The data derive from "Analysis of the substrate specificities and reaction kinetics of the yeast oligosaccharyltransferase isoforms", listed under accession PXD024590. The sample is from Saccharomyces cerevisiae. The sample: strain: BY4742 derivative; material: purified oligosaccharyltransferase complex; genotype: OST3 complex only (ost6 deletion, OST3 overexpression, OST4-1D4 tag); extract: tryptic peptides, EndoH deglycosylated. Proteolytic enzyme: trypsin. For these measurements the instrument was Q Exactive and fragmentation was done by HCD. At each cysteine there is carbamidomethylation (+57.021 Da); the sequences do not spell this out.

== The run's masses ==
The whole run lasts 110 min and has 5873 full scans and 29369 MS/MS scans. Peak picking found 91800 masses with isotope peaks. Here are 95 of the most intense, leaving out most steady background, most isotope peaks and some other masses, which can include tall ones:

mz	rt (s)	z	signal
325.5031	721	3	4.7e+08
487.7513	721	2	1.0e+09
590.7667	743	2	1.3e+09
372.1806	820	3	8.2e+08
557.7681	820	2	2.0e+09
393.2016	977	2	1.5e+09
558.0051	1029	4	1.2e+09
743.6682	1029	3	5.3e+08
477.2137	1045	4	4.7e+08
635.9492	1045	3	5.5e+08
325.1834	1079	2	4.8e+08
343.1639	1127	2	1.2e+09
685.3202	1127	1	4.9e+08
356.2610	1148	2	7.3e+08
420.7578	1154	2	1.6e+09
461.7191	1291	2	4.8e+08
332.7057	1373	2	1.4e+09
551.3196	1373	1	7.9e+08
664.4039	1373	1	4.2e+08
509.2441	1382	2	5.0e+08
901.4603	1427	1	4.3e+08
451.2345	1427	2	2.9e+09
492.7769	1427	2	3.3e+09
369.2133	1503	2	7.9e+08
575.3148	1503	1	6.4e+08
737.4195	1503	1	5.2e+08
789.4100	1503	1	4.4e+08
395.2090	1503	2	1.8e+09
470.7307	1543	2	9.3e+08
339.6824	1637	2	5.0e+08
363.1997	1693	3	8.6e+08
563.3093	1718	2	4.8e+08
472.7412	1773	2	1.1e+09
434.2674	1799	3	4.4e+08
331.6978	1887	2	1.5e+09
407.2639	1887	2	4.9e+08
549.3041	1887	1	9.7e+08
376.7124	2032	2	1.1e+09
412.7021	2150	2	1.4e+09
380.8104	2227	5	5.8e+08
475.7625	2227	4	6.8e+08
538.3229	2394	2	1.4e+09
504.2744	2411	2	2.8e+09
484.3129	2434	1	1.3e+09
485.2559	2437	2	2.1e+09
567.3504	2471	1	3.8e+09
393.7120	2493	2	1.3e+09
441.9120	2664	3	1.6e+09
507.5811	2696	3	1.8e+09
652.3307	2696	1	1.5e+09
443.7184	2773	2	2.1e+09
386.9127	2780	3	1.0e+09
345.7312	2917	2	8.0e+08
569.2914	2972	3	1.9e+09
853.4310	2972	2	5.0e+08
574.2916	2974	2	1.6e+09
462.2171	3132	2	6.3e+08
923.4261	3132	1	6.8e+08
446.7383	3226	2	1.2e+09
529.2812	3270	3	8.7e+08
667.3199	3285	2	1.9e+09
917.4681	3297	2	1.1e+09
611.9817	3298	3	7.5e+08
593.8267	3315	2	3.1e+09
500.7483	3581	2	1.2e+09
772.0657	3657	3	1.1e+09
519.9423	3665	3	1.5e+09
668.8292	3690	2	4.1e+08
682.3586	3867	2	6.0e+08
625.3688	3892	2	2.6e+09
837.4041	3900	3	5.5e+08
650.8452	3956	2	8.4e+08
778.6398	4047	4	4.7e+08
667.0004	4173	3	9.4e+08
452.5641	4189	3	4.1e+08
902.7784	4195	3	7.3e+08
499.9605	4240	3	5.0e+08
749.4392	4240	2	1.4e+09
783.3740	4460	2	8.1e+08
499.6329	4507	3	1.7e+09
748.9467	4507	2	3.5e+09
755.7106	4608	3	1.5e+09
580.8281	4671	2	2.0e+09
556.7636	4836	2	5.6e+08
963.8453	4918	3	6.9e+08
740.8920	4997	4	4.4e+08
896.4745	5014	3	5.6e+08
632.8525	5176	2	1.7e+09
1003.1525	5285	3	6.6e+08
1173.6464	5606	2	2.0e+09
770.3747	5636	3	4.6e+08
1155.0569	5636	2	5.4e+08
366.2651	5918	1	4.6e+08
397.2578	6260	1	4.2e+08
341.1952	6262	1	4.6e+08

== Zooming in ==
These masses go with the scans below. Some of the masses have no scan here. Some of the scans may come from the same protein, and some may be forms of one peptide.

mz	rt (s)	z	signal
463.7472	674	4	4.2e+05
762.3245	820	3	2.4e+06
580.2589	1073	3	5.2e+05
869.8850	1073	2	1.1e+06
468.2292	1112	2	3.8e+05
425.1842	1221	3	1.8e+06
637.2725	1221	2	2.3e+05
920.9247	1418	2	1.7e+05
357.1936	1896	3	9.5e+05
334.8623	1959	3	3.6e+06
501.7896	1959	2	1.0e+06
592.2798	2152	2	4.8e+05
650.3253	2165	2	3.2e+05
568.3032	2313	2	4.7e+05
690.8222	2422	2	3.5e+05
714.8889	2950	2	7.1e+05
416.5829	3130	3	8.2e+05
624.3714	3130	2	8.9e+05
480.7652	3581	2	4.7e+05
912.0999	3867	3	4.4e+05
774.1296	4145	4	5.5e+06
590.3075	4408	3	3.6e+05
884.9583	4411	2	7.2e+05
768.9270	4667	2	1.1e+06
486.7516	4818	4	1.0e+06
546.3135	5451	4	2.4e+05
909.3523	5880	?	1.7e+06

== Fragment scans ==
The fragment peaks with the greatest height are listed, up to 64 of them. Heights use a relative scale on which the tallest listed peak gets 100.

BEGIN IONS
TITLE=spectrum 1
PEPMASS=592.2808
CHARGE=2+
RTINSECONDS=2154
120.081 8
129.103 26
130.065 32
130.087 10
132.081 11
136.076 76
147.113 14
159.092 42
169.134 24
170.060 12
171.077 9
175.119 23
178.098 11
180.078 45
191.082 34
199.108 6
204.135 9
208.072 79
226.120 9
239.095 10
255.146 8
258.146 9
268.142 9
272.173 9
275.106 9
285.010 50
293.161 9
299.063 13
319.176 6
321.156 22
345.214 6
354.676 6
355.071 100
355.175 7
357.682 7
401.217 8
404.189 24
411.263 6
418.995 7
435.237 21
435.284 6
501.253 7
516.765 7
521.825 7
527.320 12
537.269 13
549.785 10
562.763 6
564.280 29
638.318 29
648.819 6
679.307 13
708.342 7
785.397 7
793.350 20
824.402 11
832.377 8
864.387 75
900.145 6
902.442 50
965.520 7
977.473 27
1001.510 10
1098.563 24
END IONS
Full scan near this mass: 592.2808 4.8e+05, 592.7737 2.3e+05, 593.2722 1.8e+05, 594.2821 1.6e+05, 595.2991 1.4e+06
ID: none found

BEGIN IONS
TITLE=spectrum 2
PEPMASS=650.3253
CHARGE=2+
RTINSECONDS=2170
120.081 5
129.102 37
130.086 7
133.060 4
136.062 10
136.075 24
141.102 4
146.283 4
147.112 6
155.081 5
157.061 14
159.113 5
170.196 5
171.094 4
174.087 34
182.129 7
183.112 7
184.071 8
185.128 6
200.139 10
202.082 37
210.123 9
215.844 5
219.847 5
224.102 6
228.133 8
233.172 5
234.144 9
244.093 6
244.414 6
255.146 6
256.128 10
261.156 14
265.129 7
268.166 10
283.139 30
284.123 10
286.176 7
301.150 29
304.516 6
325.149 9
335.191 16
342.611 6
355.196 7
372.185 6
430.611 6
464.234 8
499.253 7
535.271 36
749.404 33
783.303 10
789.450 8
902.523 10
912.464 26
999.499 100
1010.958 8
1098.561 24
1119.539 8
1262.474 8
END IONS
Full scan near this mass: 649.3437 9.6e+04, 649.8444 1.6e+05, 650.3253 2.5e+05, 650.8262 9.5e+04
ID: NSVSYTLAETSK [secure, 99%]
From: Ubiquitin carboxyl-terminal hydrolase 10 (UBP10, P53874)
Peaks accounted for: 147.112: y1, 234.144: y2, 335.191: y3, 464.234: y4, 535.271: y5, 749.404: y7, 912.464: y8, 999.499: y9, 1098.561: y10, 202.082: b2, 301.150: b3, 129.102: y1-H2O, 130.086: y1-NH3, 184.071: b2-H2O, 283.139: b3-H2O, 284.123: b3-NH3, 174.087: a2, 185.128: internal LA, 268.166: internal TLA-H2O, 286.176: internal TLA, 136.075: immonium Y

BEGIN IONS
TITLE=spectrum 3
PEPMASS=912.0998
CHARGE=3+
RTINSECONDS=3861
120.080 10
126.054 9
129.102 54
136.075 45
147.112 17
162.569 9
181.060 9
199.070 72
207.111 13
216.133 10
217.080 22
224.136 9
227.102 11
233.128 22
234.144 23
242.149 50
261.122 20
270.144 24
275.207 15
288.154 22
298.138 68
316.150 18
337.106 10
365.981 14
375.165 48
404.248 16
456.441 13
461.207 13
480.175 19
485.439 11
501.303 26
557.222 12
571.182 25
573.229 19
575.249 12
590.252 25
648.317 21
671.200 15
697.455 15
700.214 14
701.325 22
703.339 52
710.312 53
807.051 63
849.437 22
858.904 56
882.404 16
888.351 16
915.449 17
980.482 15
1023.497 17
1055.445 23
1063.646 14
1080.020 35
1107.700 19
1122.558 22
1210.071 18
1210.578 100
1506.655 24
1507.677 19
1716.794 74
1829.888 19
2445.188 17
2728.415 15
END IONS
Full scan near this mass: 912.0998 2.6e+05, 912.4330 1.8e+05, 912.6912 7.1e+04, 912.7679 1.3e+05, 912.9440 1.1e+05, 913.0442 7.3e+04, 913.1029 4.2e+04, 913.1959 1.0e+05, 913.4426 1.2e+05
ID: [Acetyl]-SSVPYNSQLPISNHLEYDEDEKK [secure, 99%]
From: Probable alpha-1,6-mannosyltransferase MNN10 (MNN10, P50108)
Peaks accounted for: 147.112: y1, 275.207: y2, 404.248: y3, 648.317: y5, 1055.445: y8, 710.312: y11++, 1506.655: y12, 1716.794: y14, 858.904: y14++, 1829.888: y15, 915.449: y15++, 1080.020: y18++, 1210.071: y20++, 807.051: y20+++, 217.080: b2, 316.150: b3, 129.102: y1-H2O, 701.325: y11-H2O++, 199.070: b2-H2O, 298.138: b3-H2O, 288.154: a3, 233.128: internal PY-CO, 242.149: internal QL, 261.122: internal PY, 375.165: internal PYN, 590.252: internal PYNSQ, 703.339: internal PYNSQL, 136.075: immonium Y

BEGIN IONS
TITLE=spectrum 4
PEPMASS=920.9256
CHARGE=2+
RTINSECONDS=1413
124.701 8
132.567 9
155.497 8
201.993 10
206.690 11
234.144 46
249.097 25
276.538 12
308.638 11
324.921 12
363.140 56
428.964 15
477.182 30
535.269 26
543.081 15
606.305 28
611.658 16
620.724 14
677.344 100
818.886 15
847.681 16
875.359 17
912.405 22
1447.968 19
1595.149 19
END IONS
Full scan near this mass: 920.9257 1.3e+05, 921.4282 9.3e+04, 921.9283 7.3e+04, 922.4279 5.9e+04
ID: [Gln->pyro-Glu]-QHNNNSNSTAIAATAESK [probable, 90%]
From: Ubiquitin carboxyl-terminal hydrolase 10 (UBP10, P53874)
Peaks accounted for: 234.144: y2, 535.269: y5, 606.305: y6, 677.344: y7, 249.097: b2, 363.140: b3, 477.182: b4, 912.405: prec-NH3++

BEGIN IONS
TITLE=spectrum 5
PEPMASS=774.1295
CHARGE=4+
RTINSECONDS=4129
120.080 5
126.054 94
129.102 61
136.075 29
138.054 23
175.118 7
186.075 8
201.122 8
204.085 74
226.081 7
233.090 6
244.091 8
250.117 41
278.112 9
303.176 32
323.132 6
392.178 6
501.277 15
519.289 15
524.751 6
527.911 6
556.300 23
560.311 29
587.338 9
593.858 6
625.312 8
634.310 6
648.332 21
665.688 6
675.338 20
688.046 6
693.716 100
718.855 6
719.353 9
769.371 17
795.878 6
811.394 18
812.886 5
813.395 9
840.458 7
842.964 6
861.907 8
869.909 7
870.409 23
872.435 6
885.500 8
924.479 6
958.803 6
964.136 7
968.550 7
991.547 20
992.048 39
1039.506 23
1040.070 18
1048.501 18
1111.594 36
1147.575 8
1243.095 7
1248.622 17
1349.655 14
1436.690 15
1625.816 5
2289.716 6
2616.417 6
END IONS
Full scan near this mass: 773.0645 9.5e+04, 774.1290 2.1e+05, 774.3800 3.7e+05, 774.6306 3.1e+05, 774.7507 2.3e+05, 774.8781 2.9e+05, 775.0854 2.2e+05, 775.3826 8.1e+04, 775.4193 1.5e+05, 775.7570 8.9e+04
ID: no peptide assigned

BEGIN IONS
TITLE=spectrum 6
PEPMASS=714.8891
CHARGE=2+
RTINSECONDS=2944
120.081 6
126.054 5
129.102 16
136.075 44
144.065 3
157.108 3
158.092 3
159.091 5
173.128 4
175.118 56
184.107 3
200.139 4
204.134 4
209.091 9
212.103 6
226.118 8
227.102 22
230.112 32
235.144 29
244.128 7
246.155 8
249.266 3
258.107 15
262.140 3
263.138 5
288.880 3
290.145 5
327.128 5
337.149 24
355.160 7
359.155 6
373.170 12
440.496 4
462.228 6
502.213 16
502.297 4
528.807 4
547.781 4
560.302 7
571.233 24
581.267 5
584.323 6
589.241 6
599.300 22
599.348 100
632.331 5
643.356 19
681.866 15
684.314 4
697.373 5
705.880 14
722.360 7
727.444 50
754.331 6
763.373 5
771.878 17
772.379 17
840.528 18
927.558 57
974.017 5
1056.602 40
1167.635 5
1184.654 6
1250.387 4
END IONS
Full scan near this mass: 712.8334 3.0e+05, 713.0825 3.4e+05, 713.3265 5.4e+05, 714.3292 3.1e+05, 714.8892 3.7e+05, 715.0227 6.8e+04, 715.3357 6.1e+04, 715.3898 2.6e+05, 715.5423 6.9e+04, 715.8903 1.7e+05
ID: [Acetyl]-TTQESIKPLVDR [secure, 99%]
From: Ubiquitin carboxyl-terminal hydrolase 10 (UBP10, P53874)
Peaks accounted for: 175.118: y1, 290.145: y2, 502.297: y4, 599.348: y5, 727.444: y6, 840.528: y7, 927.558: y8, 1056.602: y9, 528.807: y9++, 1184.654: y10, 643.356: y11++, 144.065: b1, 373.170: b3, 502.213: b4, 589.241: b5, 157.108: y1-H2O, 158.092: y1-NH3, 1167.635: y10-NH3, 584.323: y10-NH3++, 227.102: b2-H2O, 355.160: b3-H2O, 571.233: b5-H2O, 684.314: b6-H2O, 705.880: prec-H2O++, 212.103: internal TQ-H2O, 230.112: internal TQ, 258.107: internal QE, 359.155: internal TQE

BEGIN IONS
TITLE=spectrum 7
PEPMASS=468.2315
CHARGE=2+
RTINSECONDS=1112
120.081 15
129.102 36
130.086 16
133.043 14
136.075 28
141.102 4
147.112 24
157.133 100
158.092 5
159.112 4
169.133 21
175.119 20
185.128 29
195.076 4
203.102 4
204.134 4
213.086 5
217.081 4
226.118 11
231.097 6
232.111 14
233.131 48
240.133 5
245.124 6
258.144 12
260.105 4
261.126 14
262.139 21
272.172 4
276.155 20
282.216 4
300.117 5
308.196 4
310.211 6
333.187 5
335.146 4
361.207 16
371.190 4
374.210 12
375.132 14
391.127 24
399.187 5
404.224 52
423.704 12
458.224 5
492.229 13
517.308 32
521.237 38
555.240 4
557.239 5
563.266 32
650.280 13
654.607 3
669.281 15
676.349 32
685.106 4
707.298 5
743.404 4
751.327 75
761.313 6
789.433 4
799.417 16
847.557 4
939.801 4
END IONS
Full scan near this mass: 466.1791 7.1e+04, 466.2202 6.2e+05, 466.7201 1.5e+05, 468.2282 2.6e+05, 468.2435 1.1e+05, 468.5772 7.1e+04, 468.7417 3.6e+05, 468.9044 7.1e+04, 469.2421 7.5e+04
ID: ALTECVDK [probable, 90%]
From: Nitrogen permease regulator 3 (NPR3, P38742)
Peaks accounted for: 147.112: y1, 262.139: y2, 361.207: y3, 521.237: y4, 261.126: y4++, 650.280: y5, 751.327: y6, 185.128: b2, 129.102: y1-H2O, 130.086: y1-NH3, 423.704: y7-H2O++, 557.239: b5-H2O, 157.133: a2, 375.132: internal CVD, 391.127: internal TEC, 133.043: immonium C(cam)
Probable co-eluting peptide: M[Oxidation]LIASEEK (2+), giving 276.155: y2, 374.210: b3, 492.229: y4, 563.266: y5, 676.349: y6, 789.433: y7

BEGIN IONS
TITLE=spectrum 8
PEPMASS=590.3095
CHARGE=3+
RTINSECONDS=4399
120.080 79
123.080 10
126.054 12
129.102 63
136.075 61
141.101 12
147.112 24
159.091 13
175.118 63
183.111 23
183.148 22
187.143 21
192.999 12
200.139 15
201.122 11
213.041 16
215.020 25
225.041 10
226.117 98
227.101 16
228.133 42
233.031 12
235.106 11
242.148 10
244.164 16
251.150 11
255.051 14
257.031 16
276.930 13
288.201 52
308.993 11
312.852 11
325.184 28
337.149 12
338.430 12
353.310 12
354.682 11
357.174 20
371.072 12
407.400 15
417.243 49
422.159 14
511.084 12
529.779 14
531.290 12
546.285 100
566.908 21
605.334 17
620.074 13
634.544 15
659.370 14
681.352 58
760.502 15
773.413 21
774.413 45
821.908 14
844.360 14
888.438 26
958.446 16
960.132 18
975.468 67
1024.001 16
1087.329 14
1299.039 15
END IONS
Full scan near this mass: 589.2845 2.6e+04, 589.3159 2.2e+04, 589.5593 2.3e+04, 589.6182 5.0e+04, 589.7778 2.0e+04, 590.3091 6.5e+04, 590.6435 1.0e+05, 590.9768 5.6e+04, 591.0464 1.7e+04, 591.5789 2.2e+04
ID: INEPQVLSDNLEELR [secure, 99%]
From: Lysophosphatidic acid:oleoyl-CoA acyltransferase 1 (LOA1, Q06508)
Peaks accounted for: 175.118: y1, 288.201: y2, 417.243: y3, 546.285: y4, 659.370: y5, 773.413: y6, 888.438: y7, 975.468: y8, 228.133: b2, 357.174: b3, 681.352: b6, 958.446: y8-NH3, 200.139: a2, 325.184: internal PQV

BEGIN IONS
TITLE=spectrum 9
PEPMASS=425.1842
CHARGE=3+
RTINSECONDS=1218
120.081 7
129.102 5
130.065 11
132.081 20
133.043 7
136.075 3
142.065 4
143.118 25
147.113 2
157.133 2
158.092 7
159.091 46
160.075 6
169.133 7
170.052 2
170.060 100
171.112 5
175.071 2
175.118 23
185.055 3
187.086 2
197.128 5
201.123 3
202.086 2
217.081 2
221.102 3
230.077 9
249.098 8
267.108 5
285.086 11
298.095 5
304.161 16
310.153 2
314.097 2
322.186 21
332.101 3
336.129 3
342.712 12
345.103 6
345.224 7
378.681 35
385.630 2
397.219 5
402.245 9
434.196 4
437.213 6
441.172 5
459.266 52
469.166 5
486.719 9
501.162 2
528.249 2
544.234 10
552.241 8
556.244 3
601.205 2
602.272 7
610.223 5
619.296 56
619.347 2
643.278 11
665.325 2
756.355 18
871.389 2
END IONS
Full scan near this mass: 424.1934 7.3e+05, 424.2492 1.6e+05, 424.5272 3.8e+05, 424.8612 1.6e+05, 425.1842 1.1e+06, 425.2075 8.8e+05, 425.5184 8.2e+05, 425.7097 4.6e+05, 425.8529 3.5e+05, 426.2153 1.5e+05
ID: WDSEHCGGGLR [secure, 99%]
From: Mannan endo-1,6-alpha-mannosidase DFG5 (DFG5, Q05031)
Peaks accounted for: 175.118: y1, 345.224: y3, 402.245: y4, 459.266: y5, 619.296: y6, 310.153: y6++, 756.355: y7, 378.681: y7++, 486.719: y9++, 544.234: y10++, 158.092: y1-NH3, 602.272: y6-NH3, 434.196: y8-H2O++, 143.118: internal GL-CO, 171.112: internal GL, 217.081: internal SE, 249.098: internal EH-H2O, 267.108: internal EH, 298.095: internal HC, 332.101: internal CGGG, 469.166: internal DSEH, 133.043: immonium C(cam), 159.091: immonium W

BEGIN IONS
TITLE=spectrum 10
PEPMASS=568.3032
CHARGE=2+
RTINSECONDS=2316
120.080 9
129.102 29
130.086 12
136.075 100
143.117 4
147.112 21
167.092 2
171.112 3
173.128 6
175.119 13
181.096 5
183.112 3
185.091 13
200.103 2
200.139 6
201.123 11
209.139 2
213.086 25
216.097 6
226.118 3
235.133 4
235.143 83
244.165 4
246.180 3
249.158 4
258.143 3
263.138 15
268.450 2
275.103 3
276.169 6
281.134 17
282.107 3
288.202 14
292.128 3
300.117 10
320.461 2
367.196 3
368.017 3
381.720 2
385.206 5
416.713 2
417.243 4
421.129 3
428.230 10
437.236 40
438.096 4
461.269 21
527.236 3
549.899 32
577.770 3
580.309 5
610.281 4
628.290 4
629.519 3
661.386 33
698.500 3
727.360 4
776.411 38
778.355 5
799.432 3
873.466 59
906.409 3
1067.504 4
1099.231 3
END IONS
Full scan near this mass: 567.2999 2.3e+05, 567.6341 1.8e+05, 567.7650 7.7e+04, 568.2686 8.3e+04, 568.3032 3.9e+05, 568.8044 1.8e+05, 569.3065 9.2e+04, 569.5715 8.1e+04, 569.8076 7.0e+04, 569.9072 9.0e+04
ID: YVPDSISQVK [secure, 99%]
From: Non-selective voltage-gated ion channel 2 (POR2, P40478)
Peaks accounted for: 147.112: y1, 246.180: y2, 461.269: y4, 661.386: y6, 776.411: y7, 873.466: y8, 437.236: y8++, 263.138: b2, 129.102: y1-H2O, 130.086: y1-NH3, 428.230: y8-H2O++, 235.143: a2, 173.128: internal SI-CO, 183.112: internal SI-H2O, 185.091: internal PD-CO, 201.123: internal SI, 213.086: internal PD, 216.097: internal SQ, 282.107: internal PDS-H2O, 300.117: internal PDS, 628.290: internal PDSISQ, 136.075: immonium Y

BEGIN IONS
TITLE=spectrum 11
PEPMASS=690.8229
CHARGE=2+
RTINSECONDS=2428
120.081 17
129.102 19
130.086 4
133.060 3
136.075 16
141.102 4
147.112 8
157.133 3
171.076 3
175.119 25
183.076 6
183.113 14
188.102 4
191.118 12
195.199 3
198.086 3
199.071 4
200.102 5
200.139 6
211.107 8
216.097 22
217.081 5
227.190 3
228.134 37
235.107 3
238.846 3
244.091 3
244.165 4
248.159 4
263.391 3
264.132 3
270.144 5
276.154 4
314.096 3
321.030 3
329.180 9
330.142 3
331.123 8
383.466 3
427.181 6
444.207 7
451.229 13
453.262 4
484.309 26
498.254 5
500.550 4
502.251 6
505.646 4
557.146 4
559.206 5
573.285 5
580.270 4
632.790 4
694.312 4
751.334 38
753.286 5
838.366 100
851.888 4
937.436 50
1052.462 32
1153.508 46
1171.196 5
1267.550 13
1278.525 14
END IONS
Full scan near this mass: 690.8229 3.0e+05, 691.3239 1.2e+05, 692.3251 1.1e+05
ID: INTDVSGNEFER [secure, 99%]
From: Nitrogen permease regulator 3 (NPR3, P38742)
Peaks accounted for: 175.119: y1, 451.229: y3, 580.270: y4, 694.312: y5, 751.334: y6, 838.366: y7, 937.436: y8, 1052.462: y9, 1153.508: y10, 1267.550: y11, 228.134: b2, 329.180: b3, 444.207: b4, 211.107: b2-NH3, 427.181: b4-NH3, 200.139: a2, 188.102: internal NT-CO, 198.086: internal NT-H2O, 199.071: internal TD-H2O, 216.097: internal NT, 217.081: internal TD, 244.091: internal NE, 331.123: internal NTD, 120.081: immonium F

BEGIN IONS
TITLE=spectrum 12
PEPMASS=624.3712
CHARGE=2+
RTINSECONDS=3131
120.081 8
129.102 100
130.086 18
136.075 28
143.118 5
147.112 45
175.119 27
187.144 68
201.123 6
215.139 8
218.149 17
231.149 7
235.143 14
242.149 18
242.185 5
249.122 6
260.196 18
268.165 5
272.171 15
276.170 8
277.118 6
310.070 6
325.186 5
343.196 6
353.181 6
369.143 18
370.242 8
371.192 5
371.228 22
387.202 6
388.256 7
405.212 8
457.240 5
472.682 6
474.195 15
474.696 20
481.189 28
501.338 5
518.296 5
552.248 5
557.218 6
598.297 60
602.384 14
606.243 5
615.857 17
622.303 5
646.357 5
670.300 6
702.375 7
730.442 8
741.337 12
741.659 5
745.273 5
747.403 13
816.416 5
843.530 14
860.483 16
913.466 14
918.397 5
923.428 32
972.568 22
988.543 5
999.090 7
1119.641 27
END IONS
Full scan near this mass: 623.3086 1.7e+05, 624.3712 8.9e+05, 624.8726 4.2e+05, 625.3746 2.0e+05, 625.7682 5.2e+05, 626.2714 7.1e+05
ID: KFELQTIQIK [secure, 99%]
From: Lysophosphatidic acid:oleoyl-CoA acyltransferase 1 (LOA1, Q06508)
Peaks accounted for: 147.112: y1, 260.196: y2, 388.256: y3, 501.338: y4, 602.384: y5, 730.442: y6, 843.530: y7, 972.568: y8, 1119.641: y9, 276.170: b2, 405.212: b3, 518.296: b4, 646.357: b5, 747.403: b6, 860.483: b7, 988.543: b8, 129.102: y1-H2O, 130.086: y1-NH3, 242.185: y2-H2O, 370.242: y3-H2O, 371.228: y3-NH3, 387.202: b3-H2O, 615.857: prec-NH3++, 325.186: internal LQT-H2O, 343.196: internal LQT, 353.181: internal ELQ-H2O, 371.192: internal ELQ, 120.081: immonium F

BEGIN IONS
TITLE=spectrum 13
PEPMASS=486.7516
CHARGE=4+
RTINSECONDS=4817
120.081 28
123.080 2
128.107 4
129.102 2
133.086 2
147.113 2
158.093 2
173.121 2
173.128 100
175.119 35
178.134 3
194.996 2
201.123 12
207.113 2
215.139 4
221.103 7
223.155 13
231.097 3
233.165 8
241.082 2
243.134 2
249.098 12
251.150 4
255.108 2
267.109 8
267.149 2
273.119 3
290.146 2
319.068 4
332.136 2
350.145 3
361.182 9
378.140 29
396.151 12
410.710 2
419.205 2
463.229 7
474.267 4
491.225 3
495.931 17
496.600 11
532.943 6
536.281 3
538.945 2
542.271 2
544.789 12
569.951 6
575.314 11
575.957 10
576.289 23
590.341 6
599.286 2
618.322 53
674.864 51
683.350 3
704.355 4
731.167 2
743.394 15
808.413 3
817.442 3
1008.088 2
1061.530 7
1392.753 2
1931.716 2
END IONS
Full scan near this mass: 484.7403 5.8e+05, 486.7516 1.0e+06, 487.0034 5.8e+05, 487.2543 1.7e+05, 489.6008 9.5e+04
ID: SLEEHIFDRLETLADR [secure, 99%]
From: Probable alpha-1,6-mannosyltransferase MNN10 (MNN10, P50108)
Peaks accounted for: 175.119: y1, 290.146: y2, 361.182: y3, 474.267: y4, 575.314: y5, 704.355: y6, 817.442: y7, 544.789: y9++, 618.322: y10++, 674.864: y11++, 743.394: y12++, 495.931: y12+++, 538.945: y13+++, 201.123: b2, 158.093: y1-NH3, 273.119: y2-NH3, 173.128: a2, 215.139: internal TL, 223.155: internal HI-CO, 231.097: internal ET, 243.134: internal LE, 249.098: internal EH-H2O, 251.150: internal HI, 267.109: internal EH, 378.140: internal EEH-H2O, 396.151: internal EEH, 419.205: internal FDR, 120.081: immonium F

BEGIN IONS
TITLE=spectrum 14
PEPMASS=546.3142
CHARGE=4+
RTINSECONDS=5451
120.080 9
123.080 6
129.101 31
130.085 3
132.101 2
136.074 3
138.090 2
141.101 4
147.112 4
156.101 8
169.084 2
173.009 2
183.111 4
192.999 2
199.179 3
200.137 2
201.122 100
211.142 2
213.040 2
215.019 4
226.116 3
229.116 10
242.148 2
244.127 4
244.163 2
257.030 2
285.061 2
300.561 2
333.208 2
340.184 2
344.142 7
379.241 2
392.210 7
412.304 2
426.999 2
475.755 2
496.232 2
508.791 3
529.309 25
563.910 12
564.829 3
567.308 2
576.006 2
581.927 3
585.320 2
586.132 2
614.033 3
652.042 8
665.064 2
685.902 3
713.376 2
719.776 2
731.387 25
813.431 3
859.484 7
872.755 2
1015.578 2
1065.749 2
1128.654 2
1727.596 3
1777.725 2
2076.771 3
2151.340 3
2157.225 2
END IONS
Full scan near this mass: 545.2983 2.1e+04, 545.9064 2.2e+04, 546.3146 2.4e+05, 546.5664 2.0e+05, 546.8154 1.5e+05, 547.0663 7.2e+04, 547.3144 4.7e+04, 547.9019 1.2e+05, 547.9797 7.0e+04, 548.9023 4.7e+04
ID: DIDIDKLIQLGVKPLESSAK [secure, 99%]
From: Signal recognition particle subunit SRP72 (SRP72, P38688)
Peaks accounted for: 147.112: y1, 392.210: y4, 731.387: y7, 859.484: y8, 1015.578: y10, 1128.654: y11, 564.829: y11++, 576.006: y16+++, 652.042: y18+++, 229.116: b2, 344.142: b3, 813.431: b7, 129.101: y1-H2O, 130.085: y1-NH3, 200.137: y2-H2O, 713.376: y7-H2O, 201.122: a2, 211.142: internal PL, 242.148: internal IQ, 244.127: internal DK, 340.184: internal PLE

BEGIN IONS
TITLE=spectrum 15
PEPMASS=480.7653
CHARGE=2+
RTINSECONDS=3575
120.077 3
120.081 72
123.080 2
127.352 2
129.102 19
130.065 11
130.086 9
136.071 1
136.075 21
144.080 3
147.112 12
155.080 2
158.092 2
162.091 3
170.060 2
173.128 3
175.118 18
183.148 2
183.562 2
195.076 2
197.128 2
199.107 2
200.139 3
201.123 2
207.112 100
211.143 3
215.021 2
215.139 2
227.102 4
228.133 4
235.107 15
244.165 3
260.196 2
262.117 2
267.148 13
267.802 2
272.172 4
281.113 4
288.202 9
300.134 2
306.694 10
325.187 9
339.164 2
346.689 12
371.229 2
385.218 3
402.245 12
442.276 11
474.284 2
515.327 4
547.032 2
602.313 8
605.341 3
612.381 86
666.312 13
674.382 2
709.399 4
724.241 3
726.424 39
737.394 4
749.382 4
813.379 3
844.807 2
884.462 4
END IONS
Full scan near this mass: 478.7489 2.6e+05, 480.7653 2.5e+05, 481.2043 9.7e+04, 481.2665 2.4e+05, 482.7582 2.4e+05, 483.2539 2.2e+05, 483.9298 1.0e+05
ID: SFNPLNLR [secure, 99%]
From: Probable alpha-1,6-mannosyltransferase MNN10 (MNN10, P50108)
Peaks accounted for: 175.118: y1, 288.202: y2, 402.245: y3, 515.327: y4, 612.381: y5, 306.694: y5++, 726.424: y6, 235.107: b2, 158.092: y1-NH3, 385.218: y3-NH3, 709.399: y6-NH3, 207.112: a2, 183.148: internal PL-CO, 200.139: internal LN-CO, 211.143: internal PL, 228.133: internal LN, 262.117: internal FN, 325.187: internal NPL, 120.081: immonium F

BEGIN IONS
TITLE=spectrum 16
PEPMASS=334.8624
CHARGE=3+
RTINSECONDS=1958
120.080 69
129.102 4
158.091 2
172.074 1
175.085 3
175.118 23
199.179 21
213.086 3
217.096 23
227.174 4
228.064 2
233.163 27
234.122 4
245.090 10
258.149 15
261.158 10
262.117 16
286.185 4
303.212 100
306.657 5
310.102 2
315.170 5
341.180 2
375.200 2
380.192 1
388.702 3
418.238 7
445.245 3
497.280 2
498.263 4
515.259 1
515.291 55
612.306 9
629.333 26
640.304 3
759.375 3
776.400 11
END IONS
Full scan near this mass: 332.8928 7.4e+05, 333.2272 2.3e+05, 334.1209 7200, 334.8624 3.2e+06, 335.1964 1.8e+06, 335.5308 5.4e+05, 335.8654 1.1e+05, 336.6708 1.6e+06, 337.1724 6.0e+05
ID: ILAWTDKR [probable, 90%]
From: High-affinity glutamine permease (AGP3, A7A1Y5)
Peaks accounted for: 175.118: y1, 303.212: y2, 418.238: y3, 776.400: y6, 388.702: y6++, 445.245: y7++, 227.174: b2, 158.091: y1-NH3, 286.185: y2-NH3, 759.375: y6-NH3, 380.192: y6-NH3++, 199.179: a2

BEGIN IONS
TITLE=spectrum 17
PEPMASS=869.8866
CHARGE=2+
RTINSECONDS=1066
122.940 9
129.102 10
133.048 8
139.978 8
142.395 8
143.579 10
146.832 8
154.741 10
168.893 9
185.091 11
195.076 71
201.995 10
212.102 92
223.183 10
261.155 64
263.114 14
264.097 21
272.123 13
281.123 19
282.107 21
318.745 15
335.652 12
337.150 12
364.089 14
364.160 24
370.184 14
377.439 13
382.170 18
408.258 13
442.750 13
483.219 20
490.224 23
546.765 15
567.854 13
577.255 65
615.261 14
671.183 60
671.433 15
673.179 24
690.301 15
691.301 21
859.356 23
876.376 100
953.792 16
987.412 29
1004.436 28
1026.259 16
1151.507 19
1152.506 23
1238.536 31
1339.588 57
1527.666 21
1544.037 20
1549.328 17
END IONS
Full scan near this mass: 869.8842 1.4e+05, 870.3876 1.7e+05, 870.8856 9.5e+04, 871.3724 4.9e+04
ID: NPSTTSFQGQNSNDNK [secure, 99%]
From: Probable alpha-1,6-mannosyltransferase MNN10 (MNN10, P50108)
Peaks accounted for: 261.155: y2, 490.224: y4, 577.255: y5, 691.301: y6, 876.376: y8, 1004.436: y9, 1151.507: y10, 1238.536: y11, 1339.588: y12, 1527.666: y14, 212.102: b2, 129.102: y1-H2O, 859.356: y8-NH3, 987.412: y9-NH3, 195.076: b2-NH3, 281.123: b3-H2O, 282.107: b3-NH3, 382.170: b4-H2O, 483.219: b5-H2O, 185.091: internal PS, 1152.506: y10 isotope

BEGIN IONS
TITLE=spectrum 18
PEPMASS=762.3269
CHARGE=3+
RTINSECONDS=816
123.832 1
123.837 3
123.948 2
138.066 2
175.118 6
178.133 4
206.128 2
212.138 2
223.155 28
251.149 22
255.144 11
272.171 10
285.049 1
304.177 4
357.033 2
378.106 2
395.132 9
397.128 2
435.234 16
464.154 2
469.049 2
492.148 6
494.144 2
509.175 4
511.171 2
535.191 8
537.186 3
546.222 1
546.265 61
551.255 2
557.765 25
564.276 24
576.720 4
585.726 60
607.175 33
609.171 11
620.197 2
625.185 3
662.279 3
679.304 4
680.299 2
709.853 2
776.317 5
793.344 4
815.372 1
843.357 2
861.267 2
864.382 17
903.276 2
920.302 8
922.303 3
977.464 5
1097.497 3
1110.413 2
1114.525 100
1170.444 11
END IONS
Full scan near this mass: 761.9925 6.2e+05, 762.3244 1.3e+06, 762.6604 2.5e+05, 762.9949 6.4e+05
ID: unassigned

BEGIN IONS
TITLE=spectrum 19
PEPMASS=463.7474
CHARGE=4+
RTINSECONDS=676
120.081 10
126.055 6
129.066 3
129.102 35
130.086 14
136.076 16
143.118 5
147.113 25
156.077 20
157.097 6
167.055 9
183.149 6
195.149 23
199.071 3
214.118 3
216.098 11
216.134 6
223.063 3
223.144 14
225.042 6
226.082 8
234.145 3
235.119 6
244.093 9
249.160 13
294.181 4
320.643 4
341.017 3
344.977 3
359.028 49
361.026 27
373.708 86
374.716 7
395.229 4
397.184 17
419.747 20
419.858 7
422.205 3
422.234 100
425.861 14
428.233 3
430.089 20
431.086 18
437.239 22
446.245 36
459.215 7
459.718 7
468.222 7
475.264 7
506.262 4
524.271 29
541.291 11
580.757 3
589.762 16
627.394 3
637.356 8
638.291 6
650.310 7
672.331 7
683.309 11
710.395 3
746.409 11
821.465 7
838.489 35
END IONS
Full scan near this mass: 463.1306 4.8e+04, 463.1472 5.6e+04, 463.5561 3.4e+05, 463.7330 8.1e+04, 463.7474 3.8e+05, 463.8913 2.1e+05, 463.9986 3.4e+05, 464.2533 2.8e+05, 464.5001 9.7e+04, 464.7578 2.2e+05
ID: SKQEQAVNEPNNRPLK [probable, 90%]
From: Ubiquitin carboxyl-terminal hydrolase 10 (UBP10, P53874)
Peaks accounted for: 147.113: y1, 627.394: y5, 838.489: y7, 419.747: y7++, 541.291: y9++, 216.134: b2, 672.331: b6, 129.102: y1-H2O, 130.086: y1-NH3, 821.465: y7-NH3, 475.264: y8-H2O++

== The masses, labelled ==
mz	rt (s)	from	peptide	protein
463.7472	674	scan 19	SKQEQAVNEPNNRPLK	UBP10
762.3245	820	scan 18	no label	-
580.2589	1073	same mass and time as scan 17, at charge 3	NPSTTSFQGQNSNDNK	MNN10
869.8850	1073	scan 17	NPSTTSFQGQNSNDNK	MNN10
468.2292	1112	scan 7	ALTECVDK	NPR3
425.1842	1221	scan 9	WDSEHCGGGLR	DFG5
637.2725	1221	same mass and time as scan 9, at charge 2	WDSEHCGGGLR	DFG5
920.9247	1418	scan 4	[Gln->pyro-Glu]-QHNNNSNSTAIAATAESK	UBP10
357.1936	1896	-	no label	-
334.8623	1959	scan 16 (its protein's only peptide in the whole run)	ILAWTDKR	AGP3 (rests on one peptide)
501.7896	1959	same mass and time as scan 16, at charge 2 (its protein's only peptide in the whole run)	ILAWTDKR	AGP3 (rests on one peptide)
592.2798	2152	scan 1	no label	-
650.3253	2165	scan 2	NSVSYTLAETSK	UBP10
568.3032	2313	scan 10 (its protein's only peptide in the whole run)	YVPDSISQVK	POR2 (rests on one peptide)
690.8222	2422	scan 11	INTDVSGNEFER	NPR3
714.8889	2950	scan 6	[Acetyl]-TTQESIKPLVDR	UBP10
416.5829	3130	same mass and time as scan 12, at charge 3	KFELQTIQIK	LOA1
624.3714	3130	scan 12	KFELQTIQIK	LOA1
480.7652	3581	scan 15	SFNPLNLR	MNN10
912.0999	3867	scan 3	[Acetyl]-SSVPYNSQLPISNHLEYDEDEKK	MNN10
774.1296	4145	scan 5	no label	-
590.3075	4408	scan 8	INEPQVLSDNLEELR	LOA1
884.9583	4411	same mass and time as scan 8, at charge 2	INEPQVLSDNLEELR	LOA1
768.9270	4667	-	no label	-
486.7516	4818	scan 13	SLEEHIFDRLETLADR	MNN10
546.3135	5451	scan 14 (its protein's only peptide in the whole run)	DIDIDKLIQLGVKPLESSAK	SRP72 (rests on one peptide)
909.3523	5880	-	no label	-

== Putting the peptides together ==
- Scans 2, 4, 6 and 19: 4 peptides of Ubiquitin carboxyl-terminal hydrolase 10 (UBP10, P53874). These scans cover residues 2-13, 50-67, 405-416 and 756-771 of its 792 residues.
- Scans 3, 13, 15 and 17: 4 peptides of Probable alpha-1,6-mannosyltransferase MNN10 (MNN10, P50108). These scans cover residues 2-24, 75-90, 217-232 and 236-243 of its 393 residues.
- Scans 7 and 11: 2 peptides of Nitrogen permease regulator 3 (NPR3, P38742). These scans cover residues 510-521 and 622-629 of its 1146 residues.
- Scans 8 and 12: 2 peptides of Lysophosphatidic acid:oleoyl-CoA acyltransferase 1 (LOA1, Q06508). These scans cover residues 209-218 and 249-263 of its 300 residues.